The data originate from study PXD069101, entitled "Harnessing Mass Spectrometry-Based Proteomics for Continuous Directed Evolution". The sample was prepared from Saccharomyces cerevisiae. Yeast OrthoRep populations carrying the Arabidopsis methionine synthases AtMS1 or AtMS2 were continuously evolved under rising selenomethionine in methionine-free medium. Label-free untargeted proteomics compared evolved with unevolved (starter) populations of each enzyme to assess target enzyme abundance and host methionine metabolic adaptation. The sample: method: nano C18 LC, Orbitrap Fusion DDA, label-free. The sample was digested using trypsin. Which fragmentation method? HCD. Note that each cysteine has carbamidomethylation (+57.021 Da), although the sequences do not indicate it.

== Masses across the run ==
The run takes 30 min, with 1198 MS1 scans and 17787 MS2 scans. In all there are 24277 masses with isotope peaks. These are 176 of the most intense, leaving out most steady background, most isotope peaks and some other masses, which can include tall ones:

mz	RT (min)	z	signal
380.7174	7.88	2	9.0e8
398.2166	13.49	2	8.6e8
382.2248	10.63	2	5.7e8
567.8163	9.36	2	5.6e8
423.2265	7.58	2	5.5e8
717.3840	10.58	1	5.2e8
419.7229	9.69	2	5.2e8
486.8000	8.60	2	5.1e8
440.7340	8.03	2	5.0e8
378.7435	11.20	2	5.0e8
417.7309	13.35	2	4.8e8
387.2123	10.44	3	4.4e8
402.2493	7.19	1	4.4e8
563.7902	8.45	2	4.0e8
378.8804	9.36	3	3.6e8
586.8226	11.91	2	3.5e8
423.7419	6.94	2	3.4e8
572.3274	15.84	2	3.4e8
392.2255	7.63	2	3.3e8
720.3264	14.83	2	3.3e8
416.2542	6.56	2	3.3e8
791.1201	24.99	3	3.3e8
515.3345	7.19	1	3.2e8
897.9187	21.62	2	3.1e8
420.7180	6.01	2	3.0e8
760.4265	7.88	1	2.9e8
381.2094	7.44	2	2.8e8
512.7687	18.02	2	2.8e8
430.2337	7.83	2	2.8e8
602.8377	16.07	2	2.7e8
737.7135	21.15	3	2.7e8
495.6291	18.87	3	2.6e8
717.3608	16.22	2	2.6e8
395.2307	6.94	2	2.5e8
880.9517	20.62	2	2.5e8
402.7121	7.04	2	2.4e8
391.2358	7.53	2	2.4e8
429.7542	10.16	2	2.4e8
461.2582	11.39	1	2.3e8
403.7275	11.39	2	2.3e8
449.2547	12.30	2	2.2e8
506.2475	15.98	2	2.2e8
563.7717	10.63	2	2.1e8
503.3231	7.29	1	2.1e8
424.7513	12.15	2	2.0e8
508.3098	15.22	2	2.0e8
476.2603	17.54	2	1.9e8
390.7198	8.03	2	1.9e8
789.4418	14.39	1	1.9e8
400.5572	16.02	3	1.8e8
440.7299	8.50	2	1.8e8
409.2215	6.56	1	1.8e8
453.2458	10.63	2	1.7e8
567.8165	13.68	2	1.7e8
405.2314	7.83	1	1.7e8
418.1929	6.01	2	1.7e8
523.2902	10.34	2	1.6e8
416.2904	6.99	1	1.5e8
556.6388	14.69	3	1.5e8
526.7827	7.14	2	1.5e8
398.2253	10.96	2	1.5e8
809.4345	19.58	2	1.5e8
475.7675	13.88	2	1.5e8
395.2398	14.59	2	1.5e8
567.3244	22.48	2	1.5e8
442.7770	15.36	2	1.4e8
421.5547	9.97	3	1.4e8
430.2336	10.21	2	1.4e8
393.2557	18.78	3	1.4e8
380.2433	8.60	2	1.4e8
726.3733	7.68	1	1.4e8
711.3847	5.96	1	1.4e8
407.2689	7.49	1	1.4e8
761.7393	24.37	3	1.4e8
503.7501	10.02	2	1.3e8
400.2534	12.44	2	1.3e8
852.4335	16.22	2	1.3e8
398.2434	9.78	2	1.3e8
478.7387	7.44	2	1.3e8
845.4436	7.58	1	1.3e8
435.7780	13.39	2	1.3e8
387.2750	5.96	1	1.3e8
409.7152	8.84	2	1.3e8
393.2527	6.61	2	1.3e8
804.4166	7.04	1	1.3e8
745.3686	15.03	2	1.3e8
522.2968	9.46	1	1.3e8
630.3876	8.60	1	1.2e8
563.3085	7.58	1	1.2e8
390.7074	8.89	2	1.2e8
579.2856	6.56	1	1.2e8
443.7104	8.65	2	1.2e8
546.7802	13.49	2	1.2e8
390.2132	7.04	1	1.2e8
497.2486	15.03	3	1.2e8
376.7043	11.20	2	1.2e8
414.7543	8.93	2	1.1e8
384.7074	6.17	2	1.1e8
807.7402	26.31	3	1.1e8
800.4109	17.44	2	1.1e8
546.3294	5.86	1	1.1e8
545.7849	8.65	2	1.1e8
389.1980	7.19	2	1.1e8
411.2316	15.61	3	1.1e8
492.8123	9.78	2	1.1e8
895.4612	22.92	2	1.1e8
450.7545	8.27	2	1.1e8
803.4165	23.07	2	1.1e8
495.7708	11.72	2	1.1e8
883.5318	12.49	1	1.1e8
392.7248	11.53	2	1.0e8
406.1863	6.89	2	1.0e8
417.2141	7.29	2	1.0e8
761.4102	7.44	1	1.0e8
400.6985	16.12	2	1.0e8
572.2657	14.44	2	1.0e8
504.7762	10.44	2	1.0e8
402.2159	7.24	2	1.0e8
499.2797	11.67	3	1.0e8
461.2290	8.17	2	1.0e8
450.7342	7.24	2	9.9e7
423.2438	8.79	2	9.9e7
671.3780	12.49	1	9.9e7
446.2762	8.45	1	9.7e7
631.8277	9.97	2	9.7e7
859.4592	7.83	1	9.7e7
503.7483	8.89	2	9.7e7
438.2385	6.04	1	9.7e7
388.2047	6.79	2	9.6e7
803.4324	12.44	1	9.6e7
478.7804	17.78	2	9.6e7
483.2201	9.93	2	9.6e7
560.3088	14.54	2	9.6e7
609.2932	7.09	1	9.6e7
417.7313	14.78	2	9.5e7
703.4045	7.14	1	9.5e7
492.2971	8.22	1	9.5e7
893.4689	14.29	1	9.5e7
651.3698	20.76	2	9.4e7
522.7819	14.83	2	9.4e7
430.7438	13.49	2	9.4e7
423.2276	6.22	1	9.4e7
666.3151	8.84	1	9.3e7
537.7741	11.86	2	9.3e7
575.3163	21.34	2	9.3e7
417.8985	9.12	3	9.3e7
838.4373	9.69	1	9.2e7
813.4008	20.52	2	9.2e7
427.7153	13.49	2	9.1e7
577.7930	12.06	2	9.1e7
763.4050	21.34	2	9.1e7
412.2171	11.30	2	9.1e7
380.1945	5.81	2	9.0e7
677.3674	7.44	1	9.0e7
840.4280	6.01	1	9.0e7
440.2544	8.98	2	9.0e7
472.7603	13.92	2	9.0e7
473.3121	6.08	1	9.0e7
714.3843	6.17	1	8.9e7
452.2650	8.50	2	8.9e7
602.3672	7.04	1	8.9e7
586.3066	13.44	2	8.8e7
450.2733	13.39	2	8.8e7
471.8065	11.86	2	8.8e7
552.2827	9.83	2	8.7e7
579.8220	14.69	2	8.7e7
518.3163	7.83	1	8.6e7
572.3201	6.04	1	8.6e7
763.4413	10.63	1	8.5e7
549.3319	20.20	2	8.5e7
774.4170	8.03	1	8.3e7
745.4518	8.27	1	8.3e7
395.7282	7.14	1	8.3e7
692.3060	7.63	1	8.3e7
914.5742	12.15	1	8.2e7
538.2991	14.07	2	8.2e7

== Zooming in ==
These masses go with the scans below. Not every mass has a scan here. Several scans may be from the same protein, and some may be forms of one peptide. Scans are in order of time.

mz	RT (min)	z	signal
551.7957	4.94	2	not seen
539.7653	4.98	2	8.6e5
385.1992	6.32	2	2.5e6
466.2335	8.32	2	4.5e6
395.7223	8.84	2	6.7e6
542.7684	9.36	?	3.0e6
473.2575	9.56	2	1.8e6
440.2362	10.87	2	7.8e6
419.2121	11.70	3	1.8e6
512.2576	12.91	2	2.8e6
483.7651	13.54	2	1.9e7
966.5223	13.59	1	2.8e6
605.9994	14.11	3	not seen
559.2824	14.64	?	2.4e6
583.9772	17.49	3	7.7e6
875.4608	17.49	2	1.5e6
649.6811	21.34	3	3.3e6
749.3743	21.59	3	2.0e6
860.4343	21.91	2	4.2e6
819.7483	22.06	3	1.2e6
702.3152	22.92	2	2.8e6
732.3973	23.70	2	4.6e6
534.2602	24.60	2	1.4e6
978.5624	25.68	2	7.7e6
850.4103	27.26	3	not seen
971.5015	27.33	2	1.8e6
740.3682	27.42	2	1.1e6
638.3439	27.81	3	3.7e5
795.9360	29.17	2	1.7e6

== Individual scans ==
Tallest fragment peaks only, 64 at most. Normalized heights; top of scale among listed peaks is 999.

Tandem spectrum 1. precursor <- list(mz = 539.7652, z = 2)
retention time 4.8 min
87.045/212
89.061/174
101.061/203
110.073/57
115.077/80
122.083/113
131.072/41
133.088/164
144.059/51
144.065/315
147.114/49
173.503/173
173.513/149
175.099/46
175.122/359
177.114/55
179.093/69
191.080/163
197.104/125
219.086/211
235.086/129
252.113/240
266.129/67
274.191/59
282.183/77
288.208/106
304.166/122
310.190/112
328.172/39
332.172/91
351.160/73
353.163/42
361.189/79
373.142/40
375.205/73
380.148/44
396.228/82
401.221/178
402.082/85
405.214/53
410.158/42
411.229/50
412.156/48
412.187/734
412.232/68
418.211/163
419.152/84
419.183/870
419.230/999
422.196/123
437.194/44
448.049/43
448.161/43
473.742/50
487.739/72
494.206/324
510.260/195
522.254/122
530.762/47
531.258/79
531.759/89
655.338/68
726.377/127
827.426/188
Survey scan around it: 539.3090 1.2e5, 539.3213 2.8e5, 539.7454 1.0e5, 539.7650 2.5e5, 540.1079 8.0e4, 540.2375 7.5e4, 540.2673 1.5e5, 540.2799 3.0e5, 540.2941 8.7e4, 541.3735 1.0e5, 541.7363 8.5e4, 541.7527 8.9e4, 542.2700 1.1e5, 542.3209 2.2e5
Likeliest peptide: NHTAHNQTR - confident
Fragment ions: {"110.073": "immonium H", "175.122": "y1", "235.086": "b2-NH3", "252.113": "b2", "328.172": "y5^2", "353.163": "b3", "405.214": "y7-H2O^2", "473.742": "y8-H2O^2", "530.762": "prec-H2O^2", "531.258": "prec-NH3^2", "531.759": "prec-NH3^2 isotope", "655.338": "y5", "726.377": "y6", "827.426": "y7"}

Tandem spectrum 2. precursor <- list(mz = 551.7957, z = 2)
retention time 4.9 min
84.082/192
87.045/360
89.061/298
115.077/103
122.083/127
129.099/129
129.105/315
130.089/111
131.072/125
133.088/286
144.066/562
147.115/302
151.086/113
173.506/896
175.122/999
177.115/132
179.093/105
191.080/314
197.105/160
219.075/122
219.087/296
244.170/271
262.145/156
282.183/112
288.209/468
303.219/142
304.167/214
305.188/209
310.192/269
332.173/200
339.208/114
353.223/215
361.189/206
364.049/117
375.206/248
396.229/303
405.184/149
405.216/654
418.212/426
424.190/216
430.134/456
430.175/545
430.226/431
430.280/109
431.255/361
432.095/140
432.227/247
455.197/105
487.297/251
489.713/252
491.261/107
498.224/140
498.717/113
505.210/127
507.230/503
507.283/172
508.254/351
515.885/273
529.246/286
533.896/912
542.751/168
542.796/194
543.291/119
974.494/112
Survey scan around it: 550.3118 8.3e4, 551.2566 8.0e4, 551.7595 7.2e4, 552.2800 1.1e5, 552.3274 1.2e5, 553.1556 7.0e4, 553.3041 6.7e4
Likeliest peptide: KDEDDKKPK - probable
Fragment ions: {"84.082": "immonium K-NH3", "130.089": "y1-NH3", "147.115": "y1", "244.170": "y2", "430.226": "y7^2", "542.796": "prec-H2O^2", "974.494": "y8"}

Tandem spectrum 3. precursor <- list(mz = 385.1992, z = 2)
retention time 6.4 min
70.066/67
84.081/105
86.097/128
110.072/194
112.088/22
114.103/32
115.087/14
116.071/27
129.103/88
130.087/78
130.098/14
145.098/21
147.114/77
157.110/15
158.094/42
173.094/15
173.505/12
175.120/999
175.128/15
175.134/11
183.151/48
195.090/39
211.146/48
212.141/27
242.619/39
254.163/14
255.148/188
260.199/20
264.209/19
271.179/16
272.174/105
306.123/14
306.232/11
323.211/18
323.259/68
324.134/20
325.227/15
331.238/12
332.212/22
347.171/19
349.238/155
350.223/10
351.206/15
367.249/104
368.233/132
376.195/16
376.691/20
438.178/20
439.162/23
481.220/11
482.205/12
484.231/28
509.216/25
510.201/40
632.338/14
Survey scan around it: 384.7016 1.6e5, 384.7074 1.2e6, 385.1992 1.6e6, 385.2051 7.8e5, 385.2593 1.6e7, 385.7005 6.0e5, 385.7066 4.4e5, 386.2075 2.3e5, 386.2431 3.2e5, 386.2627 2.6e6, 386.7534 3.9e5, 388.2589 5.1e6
Likeliest peptide: DHDAAIK - probable
Fragment ions: {"84.081": "immonium K-NH3", "86.097": "immonium L/I", "110.072": "immonium H", "129.103": "y1-H2O", "130.087": "y1-NH3", "147.114": "y1", "260.199": "y2", "331.238": "y3", "376.195": "prec-H2O^2", "376.691": "prec-NH3^2", "439.162": "b4", "482.205": "a5", "510.201": "b5"}

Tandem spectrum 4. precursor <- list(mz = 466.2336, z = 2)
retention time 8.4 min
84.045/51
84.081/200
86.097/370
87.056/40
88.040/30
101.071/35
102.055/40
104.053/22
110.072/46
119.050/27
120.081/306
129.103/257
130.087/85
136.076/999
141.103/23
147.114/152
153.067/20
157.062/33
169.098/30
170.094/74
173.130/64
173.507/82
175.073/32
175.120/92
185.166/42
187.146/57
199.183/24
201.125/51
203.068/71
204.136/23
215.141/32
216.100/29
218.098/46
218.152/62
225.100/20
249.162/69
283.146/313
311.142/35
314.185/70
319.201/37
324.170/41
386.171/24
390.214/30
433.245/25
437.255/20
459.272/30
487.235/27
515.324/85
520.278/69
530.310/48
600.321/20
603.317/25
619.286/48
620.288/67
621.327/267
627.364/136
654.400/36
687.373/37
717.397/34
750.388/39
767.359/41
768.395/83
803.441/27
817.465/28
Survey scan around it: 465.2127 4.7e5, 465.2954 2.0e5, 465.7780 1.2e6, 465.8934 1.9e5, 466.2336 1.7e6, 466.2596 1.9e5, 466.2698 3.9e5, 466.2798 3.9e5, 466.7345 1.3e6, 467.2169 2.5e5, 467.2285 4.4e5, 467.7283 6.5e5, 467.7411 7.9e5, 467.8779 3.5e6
Likeliest peptide: YFTSNTAK - confident
Fragment ions: {"84.081": "immonium K-NH3", "87.056": "immonium N", "120.081": "immonium F", "129.103": "y1-H2O", "130.087": "y1-NH3", "136.076": "immonium Y", "147.114": "y1", "201.125": "y2-NH3", "216.100": "internal-NT", "218.152": "y2", "283.146": "a2", "311.142": "b2", "319.201": "y3", "433.245": "y4", "520.278": "y5", "603.317": "y6-H2O", "621.327": "y6", "750.388": "y7-H2O", "768.395": "y7"}

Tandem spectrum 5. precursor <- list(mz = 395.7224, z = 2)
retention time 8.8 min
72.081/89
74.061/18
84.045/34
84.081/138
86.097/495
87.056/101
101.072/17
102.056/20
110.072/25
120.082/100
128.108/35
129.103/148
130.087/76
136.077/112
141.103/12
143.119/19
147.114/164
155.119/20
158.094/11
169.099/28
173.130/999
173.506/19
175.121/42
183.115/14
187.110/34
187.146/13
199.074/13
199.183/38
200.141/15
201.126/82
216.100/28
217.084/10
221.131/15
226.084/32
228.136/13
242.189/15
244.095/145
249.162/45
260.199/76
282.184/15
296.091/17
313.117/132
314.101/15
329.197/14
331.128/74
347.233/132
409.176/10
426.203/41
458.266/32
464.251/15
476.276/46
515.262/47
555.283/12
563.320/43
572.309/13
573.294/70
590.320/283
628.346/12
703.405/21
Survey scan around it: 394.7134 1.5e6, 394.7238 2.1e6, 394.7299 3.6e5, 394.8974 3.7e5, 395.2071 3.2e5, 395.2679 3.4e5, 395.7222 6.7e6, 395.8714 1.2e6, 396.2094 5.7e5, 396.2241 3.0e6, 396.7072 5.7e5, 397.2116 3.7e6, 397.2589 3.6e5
Likeliest peptide: SLNESLK - confident
Fragment ions: {"84.045": "immonium E-H2O", "84.081": "immonium K-NH3", "86.097": "immonium L/I", "87.056": "immonium N", "102.056": "immonium E", "129.103": "y1-H2O", "130.087": "y1-NH3", "147.114": "y1", "173.130": "a2", "183.115": "b2-H2O", "199.074": "internal-ES-H2O", "200.141": "internal-LN-CO", "201.126": "b2", "216.100": "internal-NE-CO", "217.084": "internal-ES", "226.084": "internal-NE-H2O", "228.136": "internal-LN", "242.189": "y2-H2O", "244.095": "internal-NE", "260.199": "y2", "313.117": "internal-NES-H2O", "331.128": "internal-NES", "347.233": "y3", "426.203": "b4-H2O", "458.266": "y4-H2O", "476.276": "y4", "572.309": "y5-H2O", "573.294": "y5-NH3", "590.320": "y5", "703.405": "y6"}

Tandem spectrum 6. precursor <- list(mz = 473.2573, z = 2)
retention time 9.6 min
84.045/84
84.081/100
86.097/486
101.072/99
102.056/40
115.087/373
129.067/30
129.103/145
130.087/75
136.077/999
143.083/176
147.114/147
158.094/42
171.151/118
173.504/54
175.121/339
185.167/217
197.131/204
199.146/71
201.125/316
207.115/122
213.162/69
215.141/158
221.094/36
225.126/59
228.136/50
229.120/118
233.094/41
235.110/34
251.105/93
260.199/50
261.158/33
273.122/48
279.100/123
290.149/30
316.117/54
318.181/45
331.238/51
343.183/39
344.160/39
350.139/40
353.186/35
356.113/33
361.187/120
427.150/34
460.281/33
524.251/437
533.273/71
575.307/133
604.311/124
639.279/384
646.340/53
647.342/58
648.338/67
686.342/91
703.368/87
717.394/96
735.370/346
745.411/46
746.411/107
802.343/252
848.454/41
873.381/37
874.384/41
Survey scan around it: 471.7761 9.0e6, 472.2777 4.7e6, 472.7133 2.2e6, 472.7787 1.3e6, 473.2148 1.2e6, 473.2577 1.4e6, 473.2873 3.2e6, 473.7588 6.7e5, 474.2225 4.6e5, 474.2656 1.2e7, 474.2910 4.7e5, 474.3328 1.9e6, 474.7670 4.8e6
Likeliest peptide: DLLASQGNK - confident
Fragment ions: {"84.045": "immonium Q-NH3", "84.081": "immonium K-NH3", "86.097": "immonium L/I", "101.072": "immonium Q", "129.103": "y1-H2O", "130.087": "y1-NH3", "147.114": "y1", "201.125": "a2", "229.120": "b2", "261.158": "y2", "318.181": "y3", "533.273": "y5", "604.311": "y6", "717.394": "y7"}
Likely interfering peptide: AAYDYADR, charge 2, m/z 472.71; its peaks: b2 143.083, y1 175.121, y2 290.149, y3 361.187, y4 524.251, y5 639.279, y6 802.343, y7 873.381

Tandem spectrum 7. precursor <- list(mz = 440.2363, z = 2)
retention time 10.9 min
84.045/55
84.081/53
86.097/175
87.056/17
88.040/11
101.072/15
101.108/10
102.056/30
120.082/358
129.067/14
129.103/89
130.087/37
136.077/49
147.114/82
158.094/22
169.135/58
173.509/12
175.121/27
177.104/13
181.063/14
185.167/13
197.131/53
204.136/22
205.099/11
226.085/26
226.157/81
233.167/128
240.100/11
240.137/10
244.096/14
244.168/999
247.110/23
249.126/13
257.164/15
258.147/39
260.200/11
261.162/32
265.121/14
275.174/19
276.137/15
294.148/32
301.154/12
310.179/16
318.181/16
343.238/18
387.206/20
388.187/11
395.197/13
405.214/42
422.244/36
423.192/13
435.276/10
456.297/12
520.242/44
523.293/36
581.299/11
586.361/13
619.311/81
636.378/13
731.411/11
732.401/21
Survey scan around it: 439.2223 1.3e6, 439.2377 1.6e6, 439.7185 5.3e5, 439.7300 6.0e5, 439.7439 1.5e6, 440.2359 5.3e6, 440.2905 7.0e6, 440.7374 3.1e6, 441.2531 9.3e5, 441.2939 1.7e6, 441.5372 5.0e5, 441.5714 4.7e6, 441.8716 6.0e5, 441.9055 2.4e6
Likeliest peptide: FLVDSNGK - confident
Fragment ions: {"84.081": "immonium K-NH3", "86.097": "immonium L/I", "87.056": "immonium N", "88.040": "immonium D", "101.108": "immonium K", "120.082": "immonium F", "129.103": "y1-H2O", "130.087": "y1-NH3", "147.114": "y1", "204.136": "y2", "233.167": "a2", "261.162": "b2", "301.154": "y3-NH3", "318.181": "y3", "387.206": "y4-H2O", "388.187": "y4-NH3", "405.214": "y4", "520.242": "y5", "619.311": "y6", "732.401": "y7"}

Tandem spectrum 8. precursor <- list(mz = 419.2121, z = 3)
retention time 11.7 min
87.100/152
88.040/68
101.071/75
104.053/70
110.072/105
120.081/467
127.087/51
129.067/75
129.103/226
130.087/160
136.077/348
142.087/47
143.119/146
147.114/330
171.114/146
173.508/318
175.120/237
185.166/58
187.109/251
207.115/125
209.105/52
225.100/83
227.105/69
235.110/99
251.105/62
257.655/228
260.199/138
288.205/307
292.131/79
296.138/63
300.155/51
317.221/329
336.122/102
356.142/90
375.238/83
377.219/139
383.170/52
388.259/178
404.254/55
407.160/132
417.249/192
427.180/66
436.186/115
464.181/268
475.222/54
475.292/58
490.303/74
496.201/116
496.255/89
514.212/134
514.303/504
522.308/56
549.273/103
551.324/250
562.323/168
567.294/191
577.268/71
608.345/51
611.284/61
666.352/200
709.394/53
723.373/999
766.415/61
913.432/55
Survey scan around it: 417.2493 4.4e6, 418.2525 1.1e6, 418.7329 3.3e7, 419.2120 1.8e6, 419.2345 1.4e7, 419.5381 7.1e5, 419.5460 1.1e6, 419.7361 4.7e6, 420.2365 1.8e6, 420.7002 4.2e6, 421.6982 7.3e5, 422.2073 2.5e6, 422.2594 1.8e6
Likeliest peptide: MSHASIDPELR - confident
Fragment ions: {"88.040": "immonium D", "104.053": "immonium M", "110.072": "immonium H", "175.120": "y1", "257.655": "y4^2", "288.205": "y2", "296.138": "internal-SHA", "356.142": "b3", "383.170": "internal-SHAS", "417.249": "y3", "427.180": "b4", "496.201": "b5-H2O", "514.212": "b5", "514.303": "y4"}

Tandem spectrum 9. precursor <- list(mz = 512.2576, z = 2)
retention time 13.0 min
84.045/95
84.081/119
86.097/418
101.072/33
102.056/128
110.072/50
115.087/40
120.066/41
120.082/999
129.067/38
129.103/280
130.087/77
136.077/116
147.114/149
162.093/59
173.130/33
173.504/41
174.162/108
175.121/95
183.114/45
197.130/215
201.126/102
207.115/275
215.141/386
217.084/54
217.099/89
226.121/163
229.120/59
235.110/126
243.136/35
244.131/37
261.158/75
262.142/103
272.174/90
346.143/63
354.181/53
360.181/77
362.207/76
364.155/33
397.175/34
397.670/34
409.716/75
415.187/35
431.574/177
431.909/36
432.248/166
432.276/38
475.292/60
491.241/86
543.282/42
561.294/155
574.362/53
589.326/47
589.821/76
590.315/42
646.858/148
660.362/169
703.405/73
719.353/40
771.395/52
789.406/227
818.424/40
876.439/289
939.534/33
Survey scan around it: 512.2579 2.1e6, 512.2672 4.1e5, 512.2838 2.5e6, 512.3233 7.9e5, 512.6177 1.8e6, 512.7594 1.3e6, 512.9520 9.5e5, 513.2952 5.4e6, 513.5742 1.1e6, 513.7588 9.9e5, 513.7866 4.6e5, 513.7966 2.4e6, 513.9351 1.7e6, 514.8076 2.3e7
Likeliest peptide: FSEVEGLDK - confident
Fragment ions: {"84.045": "immonium E-H2O", "84.081": "immonium K-NH3", "86.097": "immonium L/I", "102.056": "immonium E", "120.082": "immonium F", "129.103": "y1-H2O", "130.087": "y1-NH3", "147.114": "y1", "201.126": "internal-EV-CO", "207.115": "a2", "217.084": "internal-SE", "217.099": "b2-H2O", "229.120": "internal-EV", "235.110": "b2", "244.131": "y2-H2O", "262.142": "y2", "346.143": "b3-H2O", "364.155": "b3", "415.187": "internal-EVEG", "432.248": "y4", "543.282": "y5-H2O", "561.294": "y5", "660.362": "y6", "771.395": "y7-H2O", "789.406": "y7", "876.439": "y8"}

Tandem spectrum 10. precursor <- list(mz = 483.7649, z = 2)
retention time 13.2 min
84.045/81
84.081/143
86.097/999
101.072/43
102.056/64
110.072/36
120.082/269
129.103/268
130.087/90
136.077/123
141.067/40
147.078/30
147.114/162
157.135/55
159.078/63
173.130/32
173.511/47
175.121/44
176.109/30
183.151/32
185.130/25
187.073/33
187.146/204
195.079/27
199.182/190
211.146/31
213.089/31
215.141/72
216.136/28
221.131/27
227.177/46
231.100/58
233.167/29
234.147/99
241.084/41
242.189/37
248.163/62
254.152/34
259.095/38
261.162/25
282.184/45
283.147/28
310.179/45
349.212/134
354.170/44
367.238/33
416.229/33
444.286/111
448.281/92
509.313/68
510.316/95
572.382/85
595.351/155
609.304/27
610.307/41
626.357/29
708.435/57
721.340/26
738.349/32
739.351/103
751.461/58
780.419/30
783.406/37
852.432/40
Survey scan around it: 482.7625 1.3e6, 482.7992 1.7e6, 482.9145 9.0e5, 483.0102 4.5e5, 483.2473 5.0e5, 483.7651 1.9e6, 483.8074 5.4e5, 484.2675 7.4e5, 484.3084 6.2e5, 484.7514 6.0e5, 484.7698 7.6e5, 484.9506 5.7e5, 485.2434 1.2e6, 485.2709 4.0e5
Likeliest peptide: EEIFVTTK - confident
Fragment ions: {"84.045": "immonium E-H2O", "84.081": "immonium K-NH3", "86.097": "immonium L/I", "102.056": "a1", "120.082": "immonium F", "129.103": "y1-H2O", "130.087": "y1-NH3", "147.114": "y1", "231.100": "a2", "233.167": "internal-IF-CO", "241.084": "b2-H2O", "248.163": "y2", "259.095": "b2", "261.162": "internal-IF", "349.212": "y3", "354.170": "b3-H2O", "448.281": "y4", "595.351": "y5", "708.435": "y6"}

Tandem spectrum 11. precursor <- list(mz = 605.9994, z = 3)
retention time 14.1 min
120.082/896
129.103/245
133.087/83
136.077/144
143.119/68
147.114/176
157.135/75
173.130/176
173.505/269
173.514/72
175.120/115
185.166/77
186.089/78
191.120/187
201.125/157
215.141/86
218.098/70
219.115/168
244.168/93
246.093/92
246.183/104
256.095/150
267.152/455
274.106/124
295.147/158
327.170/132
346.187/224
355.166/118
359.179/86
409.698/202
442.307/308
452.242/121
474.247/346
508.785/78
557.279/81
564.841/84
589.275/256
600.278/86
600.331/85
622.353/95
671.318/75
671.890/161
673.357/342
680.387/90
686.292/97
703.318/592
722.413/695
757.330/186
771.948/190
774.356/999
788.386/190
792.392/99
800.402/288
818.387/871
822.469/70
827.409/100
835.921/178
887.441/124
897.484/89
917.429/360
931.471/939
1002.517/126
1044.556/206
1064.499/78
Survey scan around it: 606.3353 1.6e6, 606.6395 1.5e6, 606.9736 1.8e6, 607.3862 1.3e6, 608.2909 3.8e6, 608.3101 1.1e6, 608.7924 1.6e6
Likeliest peptide: N(+0.98)GTVTVDLSDKKDPVVK - confident
Fragment ions: {"129.103": "y1-H2O", "147.114": "y1", "173.130": "y3^2", "246.183": "y2", "256.095": "b3-H2O", "274.106": "b3", "355.166": "b4-H2O", "442.307": "y4", "557.279": "b11-H2O^2", "564.841": "y10^2", "622.353": "y11^2", "671.890": "y12^2", "722.413": "y13^2", "771.948": "y14^2", "822.469": "y15^2"}

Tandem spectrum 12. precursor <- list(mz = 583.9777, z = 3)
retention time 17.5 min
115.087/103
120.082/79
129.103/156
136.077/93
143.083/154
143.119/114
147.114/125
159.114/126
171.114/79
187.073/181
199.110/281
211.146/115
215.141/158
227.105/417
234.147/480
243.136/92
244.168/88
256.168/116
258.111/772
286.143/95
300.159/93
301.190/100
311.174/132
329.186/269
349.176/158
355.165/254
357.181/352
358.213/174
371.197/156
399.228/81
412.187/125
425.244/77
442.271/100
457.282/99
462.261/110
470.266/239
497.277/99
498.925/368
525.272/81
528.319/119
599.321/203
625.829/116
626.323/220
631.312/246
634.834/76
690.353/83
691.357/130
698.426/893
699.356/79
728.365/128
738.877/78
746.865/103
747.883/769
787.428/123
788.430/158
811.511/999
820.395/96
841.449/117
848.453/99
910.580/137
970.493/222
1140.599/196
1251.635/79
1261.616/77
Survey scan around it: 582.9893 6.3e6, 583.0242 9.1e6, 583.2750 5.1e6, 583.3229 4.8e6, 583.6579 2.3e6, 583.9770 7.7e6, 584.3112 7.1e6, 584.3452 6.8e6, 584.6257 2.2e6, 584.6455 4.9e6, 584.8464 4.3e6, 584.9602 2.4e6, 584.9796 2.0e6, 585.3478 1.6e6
Likeliest peptide: AAIPEQGIELEHIDSK - confident
Fragment ions: {"115.087": "a2", "129.103": "y1-H2O", "143.083": "b2", "147.114": "y1", "234.147": "y2", "256.168": "b3", "300.159": "internal-GIE", "349.176": "y3", "355.165": "internal-PEQ", "412.187": "internal-PEQG", "462.261": "y4", "498.925": "y13^3", "525.272": "internal-PEQGI", "599.321": "y5", "625.829": "y11-H2O^2", "626.323": "y11-NH3^2", "634.834": "y11^2", "690.353": "y12-H2O^2", "699.356": "y12^2", "728.365": "y6", "738.877": "y13-H2O^2", "747.883": "y13^2", "841.449": "y7", "970.493": "y8", "1140.599": "y10", "1251.635": "y11-NH3"}

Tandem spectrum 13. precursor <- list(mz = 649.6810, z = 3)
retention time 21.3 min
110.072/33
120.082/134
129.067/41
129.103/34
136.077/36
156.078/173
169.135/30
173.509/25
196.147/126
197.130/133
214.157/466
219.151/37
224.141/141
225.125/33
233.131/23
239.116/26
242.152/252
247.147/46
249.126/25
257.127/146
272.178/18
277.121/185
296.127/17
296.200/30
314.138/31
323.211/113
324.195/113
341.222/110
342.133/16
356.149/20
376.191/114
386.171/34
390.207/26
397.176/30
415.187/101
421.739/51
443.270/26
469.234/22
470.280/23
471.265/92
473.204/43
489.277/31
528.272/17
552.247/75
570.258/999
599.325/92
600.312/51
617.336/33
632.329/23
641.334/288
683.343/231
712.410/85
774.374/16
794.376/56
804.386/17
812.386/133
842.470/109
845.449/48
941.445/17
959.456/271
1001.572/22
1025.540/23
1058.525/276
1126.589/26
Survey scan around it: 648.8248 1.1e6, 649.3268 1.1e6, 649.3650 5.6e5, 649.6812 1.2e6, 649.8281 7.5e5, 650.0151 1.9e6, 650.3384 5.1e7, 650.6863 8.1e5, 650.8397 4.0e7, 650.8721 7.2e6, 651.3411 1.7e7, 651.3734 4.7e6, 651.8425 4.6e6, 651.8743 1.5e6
Likeliest peptide: VKIPEDYPYPEEILNK - possible
Fragment ions: {"129.103": "y1-H2O", "136.077": "immonium Y", "421.739": "y7^2", "842.470": "y7", "845.449": "b7"}

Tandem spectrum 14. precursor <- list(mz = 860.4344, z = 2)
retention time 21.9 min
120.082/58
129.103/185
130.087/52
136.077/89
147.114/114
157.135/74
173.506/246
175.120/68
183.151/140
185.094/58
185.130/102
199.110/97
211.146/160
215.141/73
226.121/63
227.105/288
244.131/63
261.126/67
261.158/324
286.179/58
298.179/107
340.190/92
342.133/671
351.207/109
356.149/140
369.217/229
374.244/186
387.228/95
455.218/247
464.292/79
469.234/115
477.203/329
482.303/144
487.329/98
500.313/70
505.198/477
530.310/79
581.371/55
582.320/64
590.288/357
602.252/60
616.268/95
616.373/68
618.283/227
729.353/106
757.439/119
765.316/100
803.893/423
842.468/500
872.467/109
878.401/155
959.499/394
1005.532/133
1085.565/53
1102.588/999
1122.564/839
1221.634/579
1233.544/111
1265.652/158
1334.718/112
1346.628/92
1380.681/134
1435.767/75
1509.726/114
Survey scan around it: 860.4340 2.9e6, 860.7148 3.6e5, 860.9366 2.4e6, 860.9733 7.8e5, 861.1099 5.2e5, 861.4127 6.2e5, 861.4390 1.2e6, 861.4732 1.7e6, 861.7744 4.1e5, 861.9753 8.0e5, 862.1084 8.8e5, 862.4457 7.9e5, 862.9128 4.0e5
Likeliest peptide: IPEDYPYPEEILNK - confident
Fragment ions: {"129.103": "y1-H2O", "130.087": "y1-NH3", "136.077": "immonium Y", "147.114": "y1", "183.151": "a2", "211.146": "b2", "244.131": "y2-NH3", "261.158": "y2", "340.190": "b3", "342.133": "internal-PED", "356.149": "internal-PEE", "374.244": "y3", "455.218": "b4", "469.234": "internal-PEEI", "487.329": "y4", "505.198": "internal-PEDY", "582.320": "internal-PEEIL", "590.288": "a5", "602.252": "internal-PEDYP", "616.268": "internal-PYPEE", "616.373": "y5", "618.283": "b5", "729.353": "internal-PYPEEI", "765.316": "internal-PEDYPY", "803.893": "y13^2", "842.468": "y7", "878.401": "b7", "1005.532": "y8", "1085.565": "y9-NH3", "1102.588": "y9", "1233.544": "b10", "1265.652": "y10", "1346.628": "b11", "1380.681": "y11", "1509.726": "y12"}

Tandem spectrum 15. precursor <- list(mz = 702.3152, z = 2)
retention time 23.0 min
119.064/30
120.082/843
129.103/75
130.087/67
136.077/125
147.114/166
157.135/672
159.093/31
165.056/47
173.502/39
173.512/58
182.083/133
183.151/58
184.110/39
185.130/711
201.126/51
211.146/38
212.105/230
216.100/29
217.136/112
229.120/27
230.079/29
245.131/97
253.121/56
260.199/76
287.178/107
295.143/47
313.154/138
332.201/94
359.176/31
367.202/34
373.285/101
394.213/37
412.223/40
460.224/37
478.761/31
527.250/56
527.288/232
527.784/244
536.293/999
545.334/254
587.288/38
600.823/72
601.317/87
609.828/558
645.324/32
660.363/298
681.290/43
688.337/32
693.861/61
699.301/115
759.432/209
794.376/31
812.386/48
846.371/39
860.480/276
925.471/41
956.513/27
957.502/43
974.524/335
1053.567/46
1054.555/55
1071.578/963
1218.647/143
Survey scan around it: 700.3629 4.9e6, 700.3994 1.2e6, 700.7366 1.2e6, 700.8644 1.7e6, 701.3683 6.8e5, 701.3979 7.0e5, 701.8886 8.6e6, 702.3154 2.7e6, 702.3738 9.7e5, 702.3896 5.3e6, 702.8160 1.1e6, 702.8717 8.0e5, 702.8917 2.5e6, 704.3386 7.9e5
Likeliest peptide: unidentified

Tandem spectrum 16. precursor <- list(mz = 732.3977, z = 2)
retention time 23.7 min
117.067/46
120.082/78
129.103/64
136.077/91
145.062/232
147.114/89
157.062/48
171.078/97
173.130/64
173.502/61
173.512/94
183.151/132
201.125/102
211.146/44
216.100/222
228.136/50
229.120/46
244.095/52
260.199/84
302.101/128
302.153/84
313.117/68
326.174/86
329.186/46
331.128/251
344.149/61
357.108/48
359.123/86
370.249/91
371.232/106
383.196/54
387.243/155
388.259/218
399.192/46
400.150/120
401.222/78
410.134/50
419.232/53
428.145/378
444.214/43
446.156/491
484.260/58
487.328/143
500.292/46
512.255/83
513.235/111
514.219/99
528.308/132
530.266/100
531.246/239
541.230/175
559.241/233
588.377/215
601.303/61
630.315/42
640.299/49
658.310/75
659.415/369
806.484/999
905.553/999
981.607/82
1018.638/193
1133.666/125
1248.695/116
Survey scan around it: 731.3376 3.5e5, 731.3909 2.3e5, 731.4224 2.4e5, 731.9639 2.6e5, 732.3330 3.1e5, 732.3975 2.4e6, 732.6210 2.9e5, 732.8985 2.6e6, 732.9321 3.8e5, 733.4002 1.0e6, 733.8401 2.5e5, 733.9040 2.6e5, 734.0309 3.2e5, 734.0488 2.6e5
Likeliest peptide: SGADDIVFATVQLK - confident
Fragment ions: {"117.067": "a2", "120.082": "immonium F", "129.103": "y1-H2O", "145.062": "b2", "147.114": "y1", "173.130": "internal-TV-CO", "201.125": "internal-TV", "216.100": "b3", "228.136": "internal-VQ", "229.120": "internal-DI", "244.095": "internal-GAD", "260.199": "y2", "302.101": "internal-ADD", "313.117": "b4-H2O", "329.186": "internal-TVQ", "331.128": "b4", "344.149": "internal-DDI", "359.123": "internal-GADD", "370.249": "y3-H2O", "371.232": "y3-NH3", "388.259": "y3", "419.232": "internal-VFAT", "428.145": "b5-H2O", "446.156": "b5", "487.328": "y4", "531.246": "a6", "541.230": "b6-H2O", "559.241": "b6", "588.377": "y5", "630.315": "a7", "640.299": "b7-H2O", "658.310": "b7", "659.415": "y6", "806.484": "y7", "905.553": "y8", "1018.638": "y9", "1133.666": "y10", "1248.695": "y11"}

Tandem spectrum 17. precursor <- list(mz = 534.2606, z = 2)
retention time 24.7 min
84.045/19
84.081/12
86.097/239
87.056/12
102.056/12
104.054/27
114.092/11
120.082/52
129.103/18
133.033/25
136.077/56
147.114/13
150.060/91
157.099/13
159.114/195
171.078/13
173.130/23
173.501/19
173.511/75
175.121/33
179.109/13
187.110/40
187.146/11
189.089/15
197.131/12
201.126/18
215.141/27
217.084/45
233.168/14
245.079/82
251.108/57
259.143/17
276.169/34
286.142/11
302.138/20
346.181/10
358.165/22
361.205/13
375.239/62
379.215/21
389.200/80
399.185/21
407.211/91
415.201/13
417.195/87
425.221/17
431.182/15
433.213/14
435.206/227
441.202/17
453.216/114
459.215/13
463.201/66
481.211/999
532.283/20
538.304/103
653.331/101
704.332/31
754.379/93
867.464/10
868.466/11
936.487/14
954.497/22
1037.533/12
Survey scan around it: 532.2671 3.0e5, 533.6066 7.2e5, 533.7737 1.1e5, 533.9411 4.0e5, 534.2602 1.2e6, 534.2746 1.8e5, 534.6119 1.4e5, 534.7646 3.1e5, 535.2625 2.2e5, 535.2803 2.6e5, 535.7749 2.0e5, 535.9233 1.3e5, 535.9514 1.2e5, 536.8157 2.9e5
Likeliest peptide: SPTFVGDLTM - probable
Fragment ions: {"86.097": "immonium L/I", "104.054": "immonium M", "120.082": "immonium F", "150.060": "y1", "157.099": "a2", "251.108": "y2", "286.142": "b3", "346.181": "y3-H2O", "415.201": "b4-H2O", "433.213": "b4", "532.283": "b5", "704.332": "b7"}

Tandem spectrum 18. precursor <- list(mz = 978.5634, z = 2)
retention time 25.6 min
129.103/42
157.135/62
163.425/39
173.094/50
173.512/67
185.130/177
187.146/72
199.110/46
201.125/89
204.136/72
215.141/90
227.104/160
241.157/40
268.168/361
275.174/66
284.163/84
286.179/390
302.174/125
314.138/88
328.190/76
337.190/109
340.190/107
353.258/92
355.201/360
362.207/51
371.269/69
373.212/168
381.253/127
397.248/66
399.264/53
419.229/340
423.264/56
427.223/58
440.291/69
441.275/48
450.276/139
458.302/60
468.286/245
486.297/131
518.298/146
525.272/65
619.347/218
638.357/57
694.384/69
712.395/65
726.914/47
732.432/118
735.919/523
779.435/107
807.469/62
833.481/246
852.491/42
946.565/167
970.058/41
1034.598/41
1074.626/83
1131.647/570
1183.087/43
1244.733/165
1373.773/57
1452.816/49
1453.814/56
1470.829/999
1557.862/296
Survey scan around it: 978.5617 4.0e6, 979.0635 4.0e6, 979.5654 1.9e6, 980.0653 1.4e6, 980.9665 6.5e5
Likeliest peptide: IATLSPEIGQLTLTVGSAGK - confident
Fragment ions: {"129.103": "y1-H2O", "157.135": "a2", "173.094": "internal-AT", "185.130": "b2", "187.146": "internal-TL-CO", "199.110": "internal-PE-CO", "201.125": "internal-LS", "204.136": "y2", "215.141": "internal-TL", "227.104": "internal-PE", "268.168": "b3-H2O", "275.174": "y3", "284.163": "internal-TLS-H2O", "286.179": "b3", "302.174": "internal-TLS", "314.138": "internal-SPE", "340.190": "internal-PEI", "362.207": "y4", "371.269": "a4", "373.212": "internal-ATLS", "381.253": "b4-H2O", "399.264": "b4", "419.229": "y5", "427.223": "internal-LSPE", "458.302": "a5", "468.286": "b5-H2O", "486.297": "b5", "518.298": "y6", "525.272": "internal-PEIGQ", "619.347": "y7", "638.357": "internal-PEIGQL", "694.384": "b7-H2O", "712.395": "b7", "726.914": "y15-H2O^2", "732.432": "y8", "735.919": "y15^2", "779.435": "y16^2", "807.469": "b8-H2O", "833.481": "y9", "946.565": "y10", "970.058": "prec-NH3^2", "1074.626": "y11", "1131.647": "y12", "1244.733": "y13", "1373.773": "y14", "1452.816": "y15-H2O", "1453.814": "y15-NH3", "1470.829": "y15", "1557.862": "y16"}

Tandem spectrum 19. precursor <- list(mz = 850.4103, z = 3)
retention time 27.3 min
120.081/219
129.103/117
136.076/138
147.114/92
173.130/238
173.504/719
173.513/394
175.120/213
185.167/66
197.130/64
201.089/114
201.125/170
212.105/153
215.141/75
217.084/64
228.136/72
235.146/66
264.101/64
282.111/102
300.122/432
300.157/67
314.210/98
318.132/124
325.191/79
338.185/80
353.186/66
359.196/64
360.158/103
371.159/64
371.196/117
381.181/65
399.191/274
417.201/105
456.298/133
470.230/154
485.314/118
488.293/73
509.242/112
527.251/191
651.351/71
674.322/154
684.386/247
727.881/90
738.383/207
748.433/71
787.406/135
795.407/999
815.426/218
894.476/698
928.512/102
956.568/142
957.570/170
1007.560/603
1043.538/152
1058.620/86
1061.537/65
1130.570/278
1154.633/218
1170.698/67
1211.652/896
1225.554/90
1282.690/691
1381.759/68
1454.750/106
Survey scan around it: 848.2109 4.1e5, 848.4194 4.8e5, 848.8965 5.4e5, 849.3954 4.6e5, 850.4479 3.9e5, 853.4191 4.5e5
Likeliest peptide: none found

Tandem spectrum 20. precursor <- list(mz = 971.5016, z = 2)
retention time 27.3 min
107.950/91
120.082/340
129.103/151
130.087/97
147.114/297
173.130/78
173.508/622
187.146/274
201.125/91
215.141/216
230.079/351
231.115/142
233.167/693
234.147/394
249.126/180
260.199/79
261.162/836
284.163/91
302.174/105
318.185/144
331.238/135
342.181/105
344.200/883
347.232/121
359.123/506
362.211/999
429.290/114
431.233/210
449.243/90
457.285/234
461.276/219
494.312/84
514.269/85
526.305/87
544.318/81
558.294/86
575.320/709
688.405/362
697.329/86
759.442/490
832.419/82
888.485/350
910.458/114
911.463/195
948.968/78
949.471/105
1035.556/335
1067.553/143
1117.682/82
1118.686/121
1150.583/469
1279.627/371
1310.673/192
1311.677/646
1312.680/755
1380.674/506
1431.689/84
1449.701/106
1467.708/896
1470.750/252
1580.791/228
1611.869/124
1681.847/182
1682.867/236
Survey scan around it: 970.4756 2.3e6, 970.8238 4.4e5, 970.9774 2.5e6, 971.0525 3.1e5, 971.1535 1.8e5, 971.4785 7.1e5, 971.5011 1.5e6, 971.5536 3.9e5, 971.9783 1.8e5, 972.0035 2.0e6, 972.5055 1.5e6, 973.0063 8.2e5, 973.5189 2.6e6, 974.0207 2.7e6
Likeliest peptide: IFTLSTEDFEAINNISK - confident
Fragment ions: {"120.082": "immonium F", "129.103": "y1-H2O", "130.087": "y1-NH3", "147.114": "y1", "173.130": "internal-LS-CO", "187.146": "internal-TL-CO", "201.125": "internal-LS", "215.141": "internal-TL", "231.115": "internal-FT-H2O", "233.167": "a2", "234.147": "y2", "249.126": "internal-FT", "261.162": "b2", "284.163": "internal-TLS-H2O", "302.174": "internal-TLS", "342.181": "internal-INN", "344.200": "b3-H2O", "347.232": "y3", "362.211": "b3", "449.243": "internal-FTLS", "457.285": "b4-H2O", "461.276": "y4", "544.318": "b5-H2O", "558.294": "y5-NH3", "575.320": "y5", "688.405": "y6", "759.442": "y7", "832.419": "y15-H2O^2", "888.485": "y8", "1035.556": "y9", "1150.583": "y10", "1279.627": "y11", "1380.674": "y12", "1449.701": "y13-H2O", "1467.708": "y13", "1580.791": "y14", "1681.847": "y15"}

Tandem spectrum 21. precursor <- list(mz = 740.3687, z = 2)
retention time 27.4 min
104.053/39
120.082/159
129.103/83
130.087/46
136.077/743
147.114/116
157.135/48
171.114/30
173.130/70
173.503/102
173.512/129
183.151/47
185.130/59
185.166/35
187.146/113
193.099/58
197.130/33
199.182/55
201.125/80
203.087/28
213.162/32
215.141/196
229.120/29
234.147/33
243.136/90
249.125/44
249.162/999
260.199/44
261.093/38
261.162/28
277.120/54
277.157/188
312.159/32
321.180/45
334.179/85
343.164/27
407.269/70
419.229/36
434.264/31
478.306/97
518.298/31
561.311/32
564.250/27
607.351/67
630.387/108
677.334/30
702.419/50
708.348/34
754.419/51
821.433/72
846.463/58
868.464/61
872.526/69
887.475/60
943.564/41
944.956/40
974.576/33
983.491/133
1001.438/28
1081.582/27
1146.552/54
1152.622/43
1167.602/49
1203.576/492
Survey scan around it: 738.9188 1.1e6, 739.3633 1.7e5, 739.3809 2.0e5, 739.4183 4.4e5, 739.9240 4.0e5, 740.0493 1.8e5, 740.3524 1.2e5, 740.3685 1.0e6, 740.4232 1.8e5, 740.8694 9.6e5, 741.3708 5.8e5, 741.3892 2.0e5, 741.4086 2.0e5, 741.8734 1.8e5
Likeliest peptide: YIGYDNFEAFLK - confident
Fragment ions: {"120.082": "immonium F", "129.103": "y1-H2O", "130.087": "y1-NH3", "136.077": "immonium Y", "147.114": "y1", "171.114": "internal-IG", "249.125": "internal-FE-CO", "249.162": "a2", "260.199": "y2", "261.162": "internal-FL", "277.120": "internal-FE", "277.157": "b2", "334.179": "b3", "407.269": "y3", "478.306": "y4", "607.351": "y5", "754.419": "y6", "868.464": "y7", "983.491": "y8", "1146.552": "y9", "1203.576": "y10"}

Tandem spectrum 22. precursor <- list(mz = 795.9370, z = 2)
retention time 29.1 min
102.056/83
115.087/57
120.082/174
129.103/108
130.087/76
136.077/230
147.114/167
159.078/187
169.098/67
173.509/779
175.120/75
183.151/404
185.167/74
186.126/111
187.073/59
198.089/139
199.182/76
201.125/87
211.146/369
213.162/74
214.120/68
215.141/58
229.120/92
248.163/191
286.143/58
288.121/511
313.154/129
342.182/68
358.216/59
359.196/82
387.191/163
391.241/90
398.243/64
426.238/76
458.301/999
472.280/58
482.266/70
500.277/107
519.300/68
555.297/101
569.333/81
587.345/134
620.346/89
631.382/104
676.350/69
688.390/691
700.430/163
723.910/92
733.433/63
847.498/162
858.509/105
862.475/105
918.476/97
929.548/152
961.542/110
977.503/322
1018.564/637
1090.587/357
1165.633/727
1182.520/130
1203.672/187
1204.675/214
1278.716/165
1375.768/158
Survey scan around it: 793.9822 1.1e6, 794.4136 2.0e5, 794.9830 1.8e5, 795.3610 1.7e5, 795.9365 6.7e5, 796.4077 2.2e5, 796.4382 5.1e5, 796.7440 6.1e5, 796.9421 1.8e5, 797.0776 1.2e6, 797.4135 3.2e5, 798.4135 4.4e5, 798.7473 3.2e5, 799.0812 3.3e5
Likeliest peptide: GSAPLFGNFLEPLTK - confident
Fragment ions: {"102.056": "immonium E", "120.082": "immonium F", "129.103": "y1-H2O", "130.087": "y1-NH3", "147.114": "y1", "169.098": "internal-AP", "183.151": "internal-PL-CO", "198.089": "b3-H2O", "211.146": "internal-PL", "215.141": "internal-LT", "248.163": "y2", "313.154": "b4", "358.216": "internal-PLF", "398.243": "a5", "426.238": "b5", "458.301": "y4", "555.297": "b6-H2O", "569.333": "y5-H2O", "587.345": "y5", "676.350": "internal-PLFGNF", "688.390": "y12^2", "700.430": "y6", "723.910": "y13^2", "847.498": "y7", "961.542": "y8", "1018.564": "y9", "1165.633": "y10", "1278.716": "y11", "1375.768": "y12"}
Likely interfering peptide: TGEVLLDETLQLMK, charge 2, m/z 795.43; its peaks: b2 159.078, b3 288.121, b4 387.191, y3 391.241, b5 500.277, y4 519.300, y6 733.433, y7 862.475, y8 977.503, y9 1090.587, y10 1203.672

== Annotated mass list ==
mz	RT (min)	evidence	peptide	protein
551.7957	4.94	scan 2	KDEDDKKPK	HSC82 (or a close relative)
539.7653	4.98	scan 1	NHTAHNQTR	RPL29
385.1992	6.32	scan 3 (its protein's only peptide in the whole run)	DHDAAIK	CDC27 (rests on one peptide)
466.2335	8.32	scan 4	YFTSNTAK	BNA3
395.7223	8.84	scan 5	SLNESLK	ARA1
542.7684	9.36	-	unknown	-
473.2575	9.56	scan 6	DLLASQGNK	GCY1
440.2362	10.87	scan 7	FLVDSNGK	GPX2
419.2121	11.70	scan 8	MSHASIDPELR	STR3
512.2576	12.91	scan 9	FSEVEGLDK	UBA1
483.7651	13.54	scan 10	EEIFVTTK	GCY1
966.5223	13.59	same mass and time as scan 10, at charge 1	EEIFVTTK	GCY1
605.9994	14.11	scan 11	N(+0.98)GTVTVDLSDKKDPVVK	YMR315W
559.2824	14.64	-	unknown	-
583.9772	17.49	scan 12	AAIPEQGIELEHIDSK	FAS2
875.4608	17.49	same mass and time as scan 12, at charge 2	AAIPEQGIELEHIDSK	FAS2
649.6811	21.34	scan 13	VKIPEDYPYPEEILNK (uncertain)	BNA3, if the peptide is right
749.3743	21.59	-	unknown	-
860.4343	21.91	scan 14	IPEDYPYPEEILNK	BNA3
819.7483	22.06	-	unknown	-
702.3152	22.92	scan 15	unknown	-
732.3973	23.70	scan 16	SGADDIVFATVQLK	YMR315W
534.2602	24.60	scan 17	SPTFVGDLTM	POR1
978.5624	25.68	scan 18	IATLSPEIGQLTLTVGSAGK	BNA3
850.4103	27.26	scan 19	unknown	-
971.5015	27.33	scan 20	IFTLSTEDFEAINNISK	GCY1
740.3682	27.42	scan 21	YIGYDNFEAFLK	PGI1
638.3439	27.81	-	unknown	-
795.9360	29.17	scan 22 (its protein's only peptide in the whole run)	GSAPLFGNFLEPLTK	SCS7 (rests on one peptide)

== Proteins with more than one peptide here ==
- Scans 4, 14 and 18: 3 peptides of Probable kynurenine--oxoglutarate transaminase BNA3 (BNA3, P47039). These scans cover residues 25-32, 252-271 and 369-382 of its 444 residues. Scan 13 may belong here too.
- Scans 6, 10 and 20: 3 peptides of Glycerol 2-dehydrogenase (NADP(+)) (GCY1, P14065). These scans cover residues 74-81, 178-186 and 277-293 of its 312 residues.
- Scans 11 and 16: 2 peptides of Uncharacterized protein YMR315W (YMR315W, Q04869). These scans cover residues 213-226 and 255-271 of its 349 residues.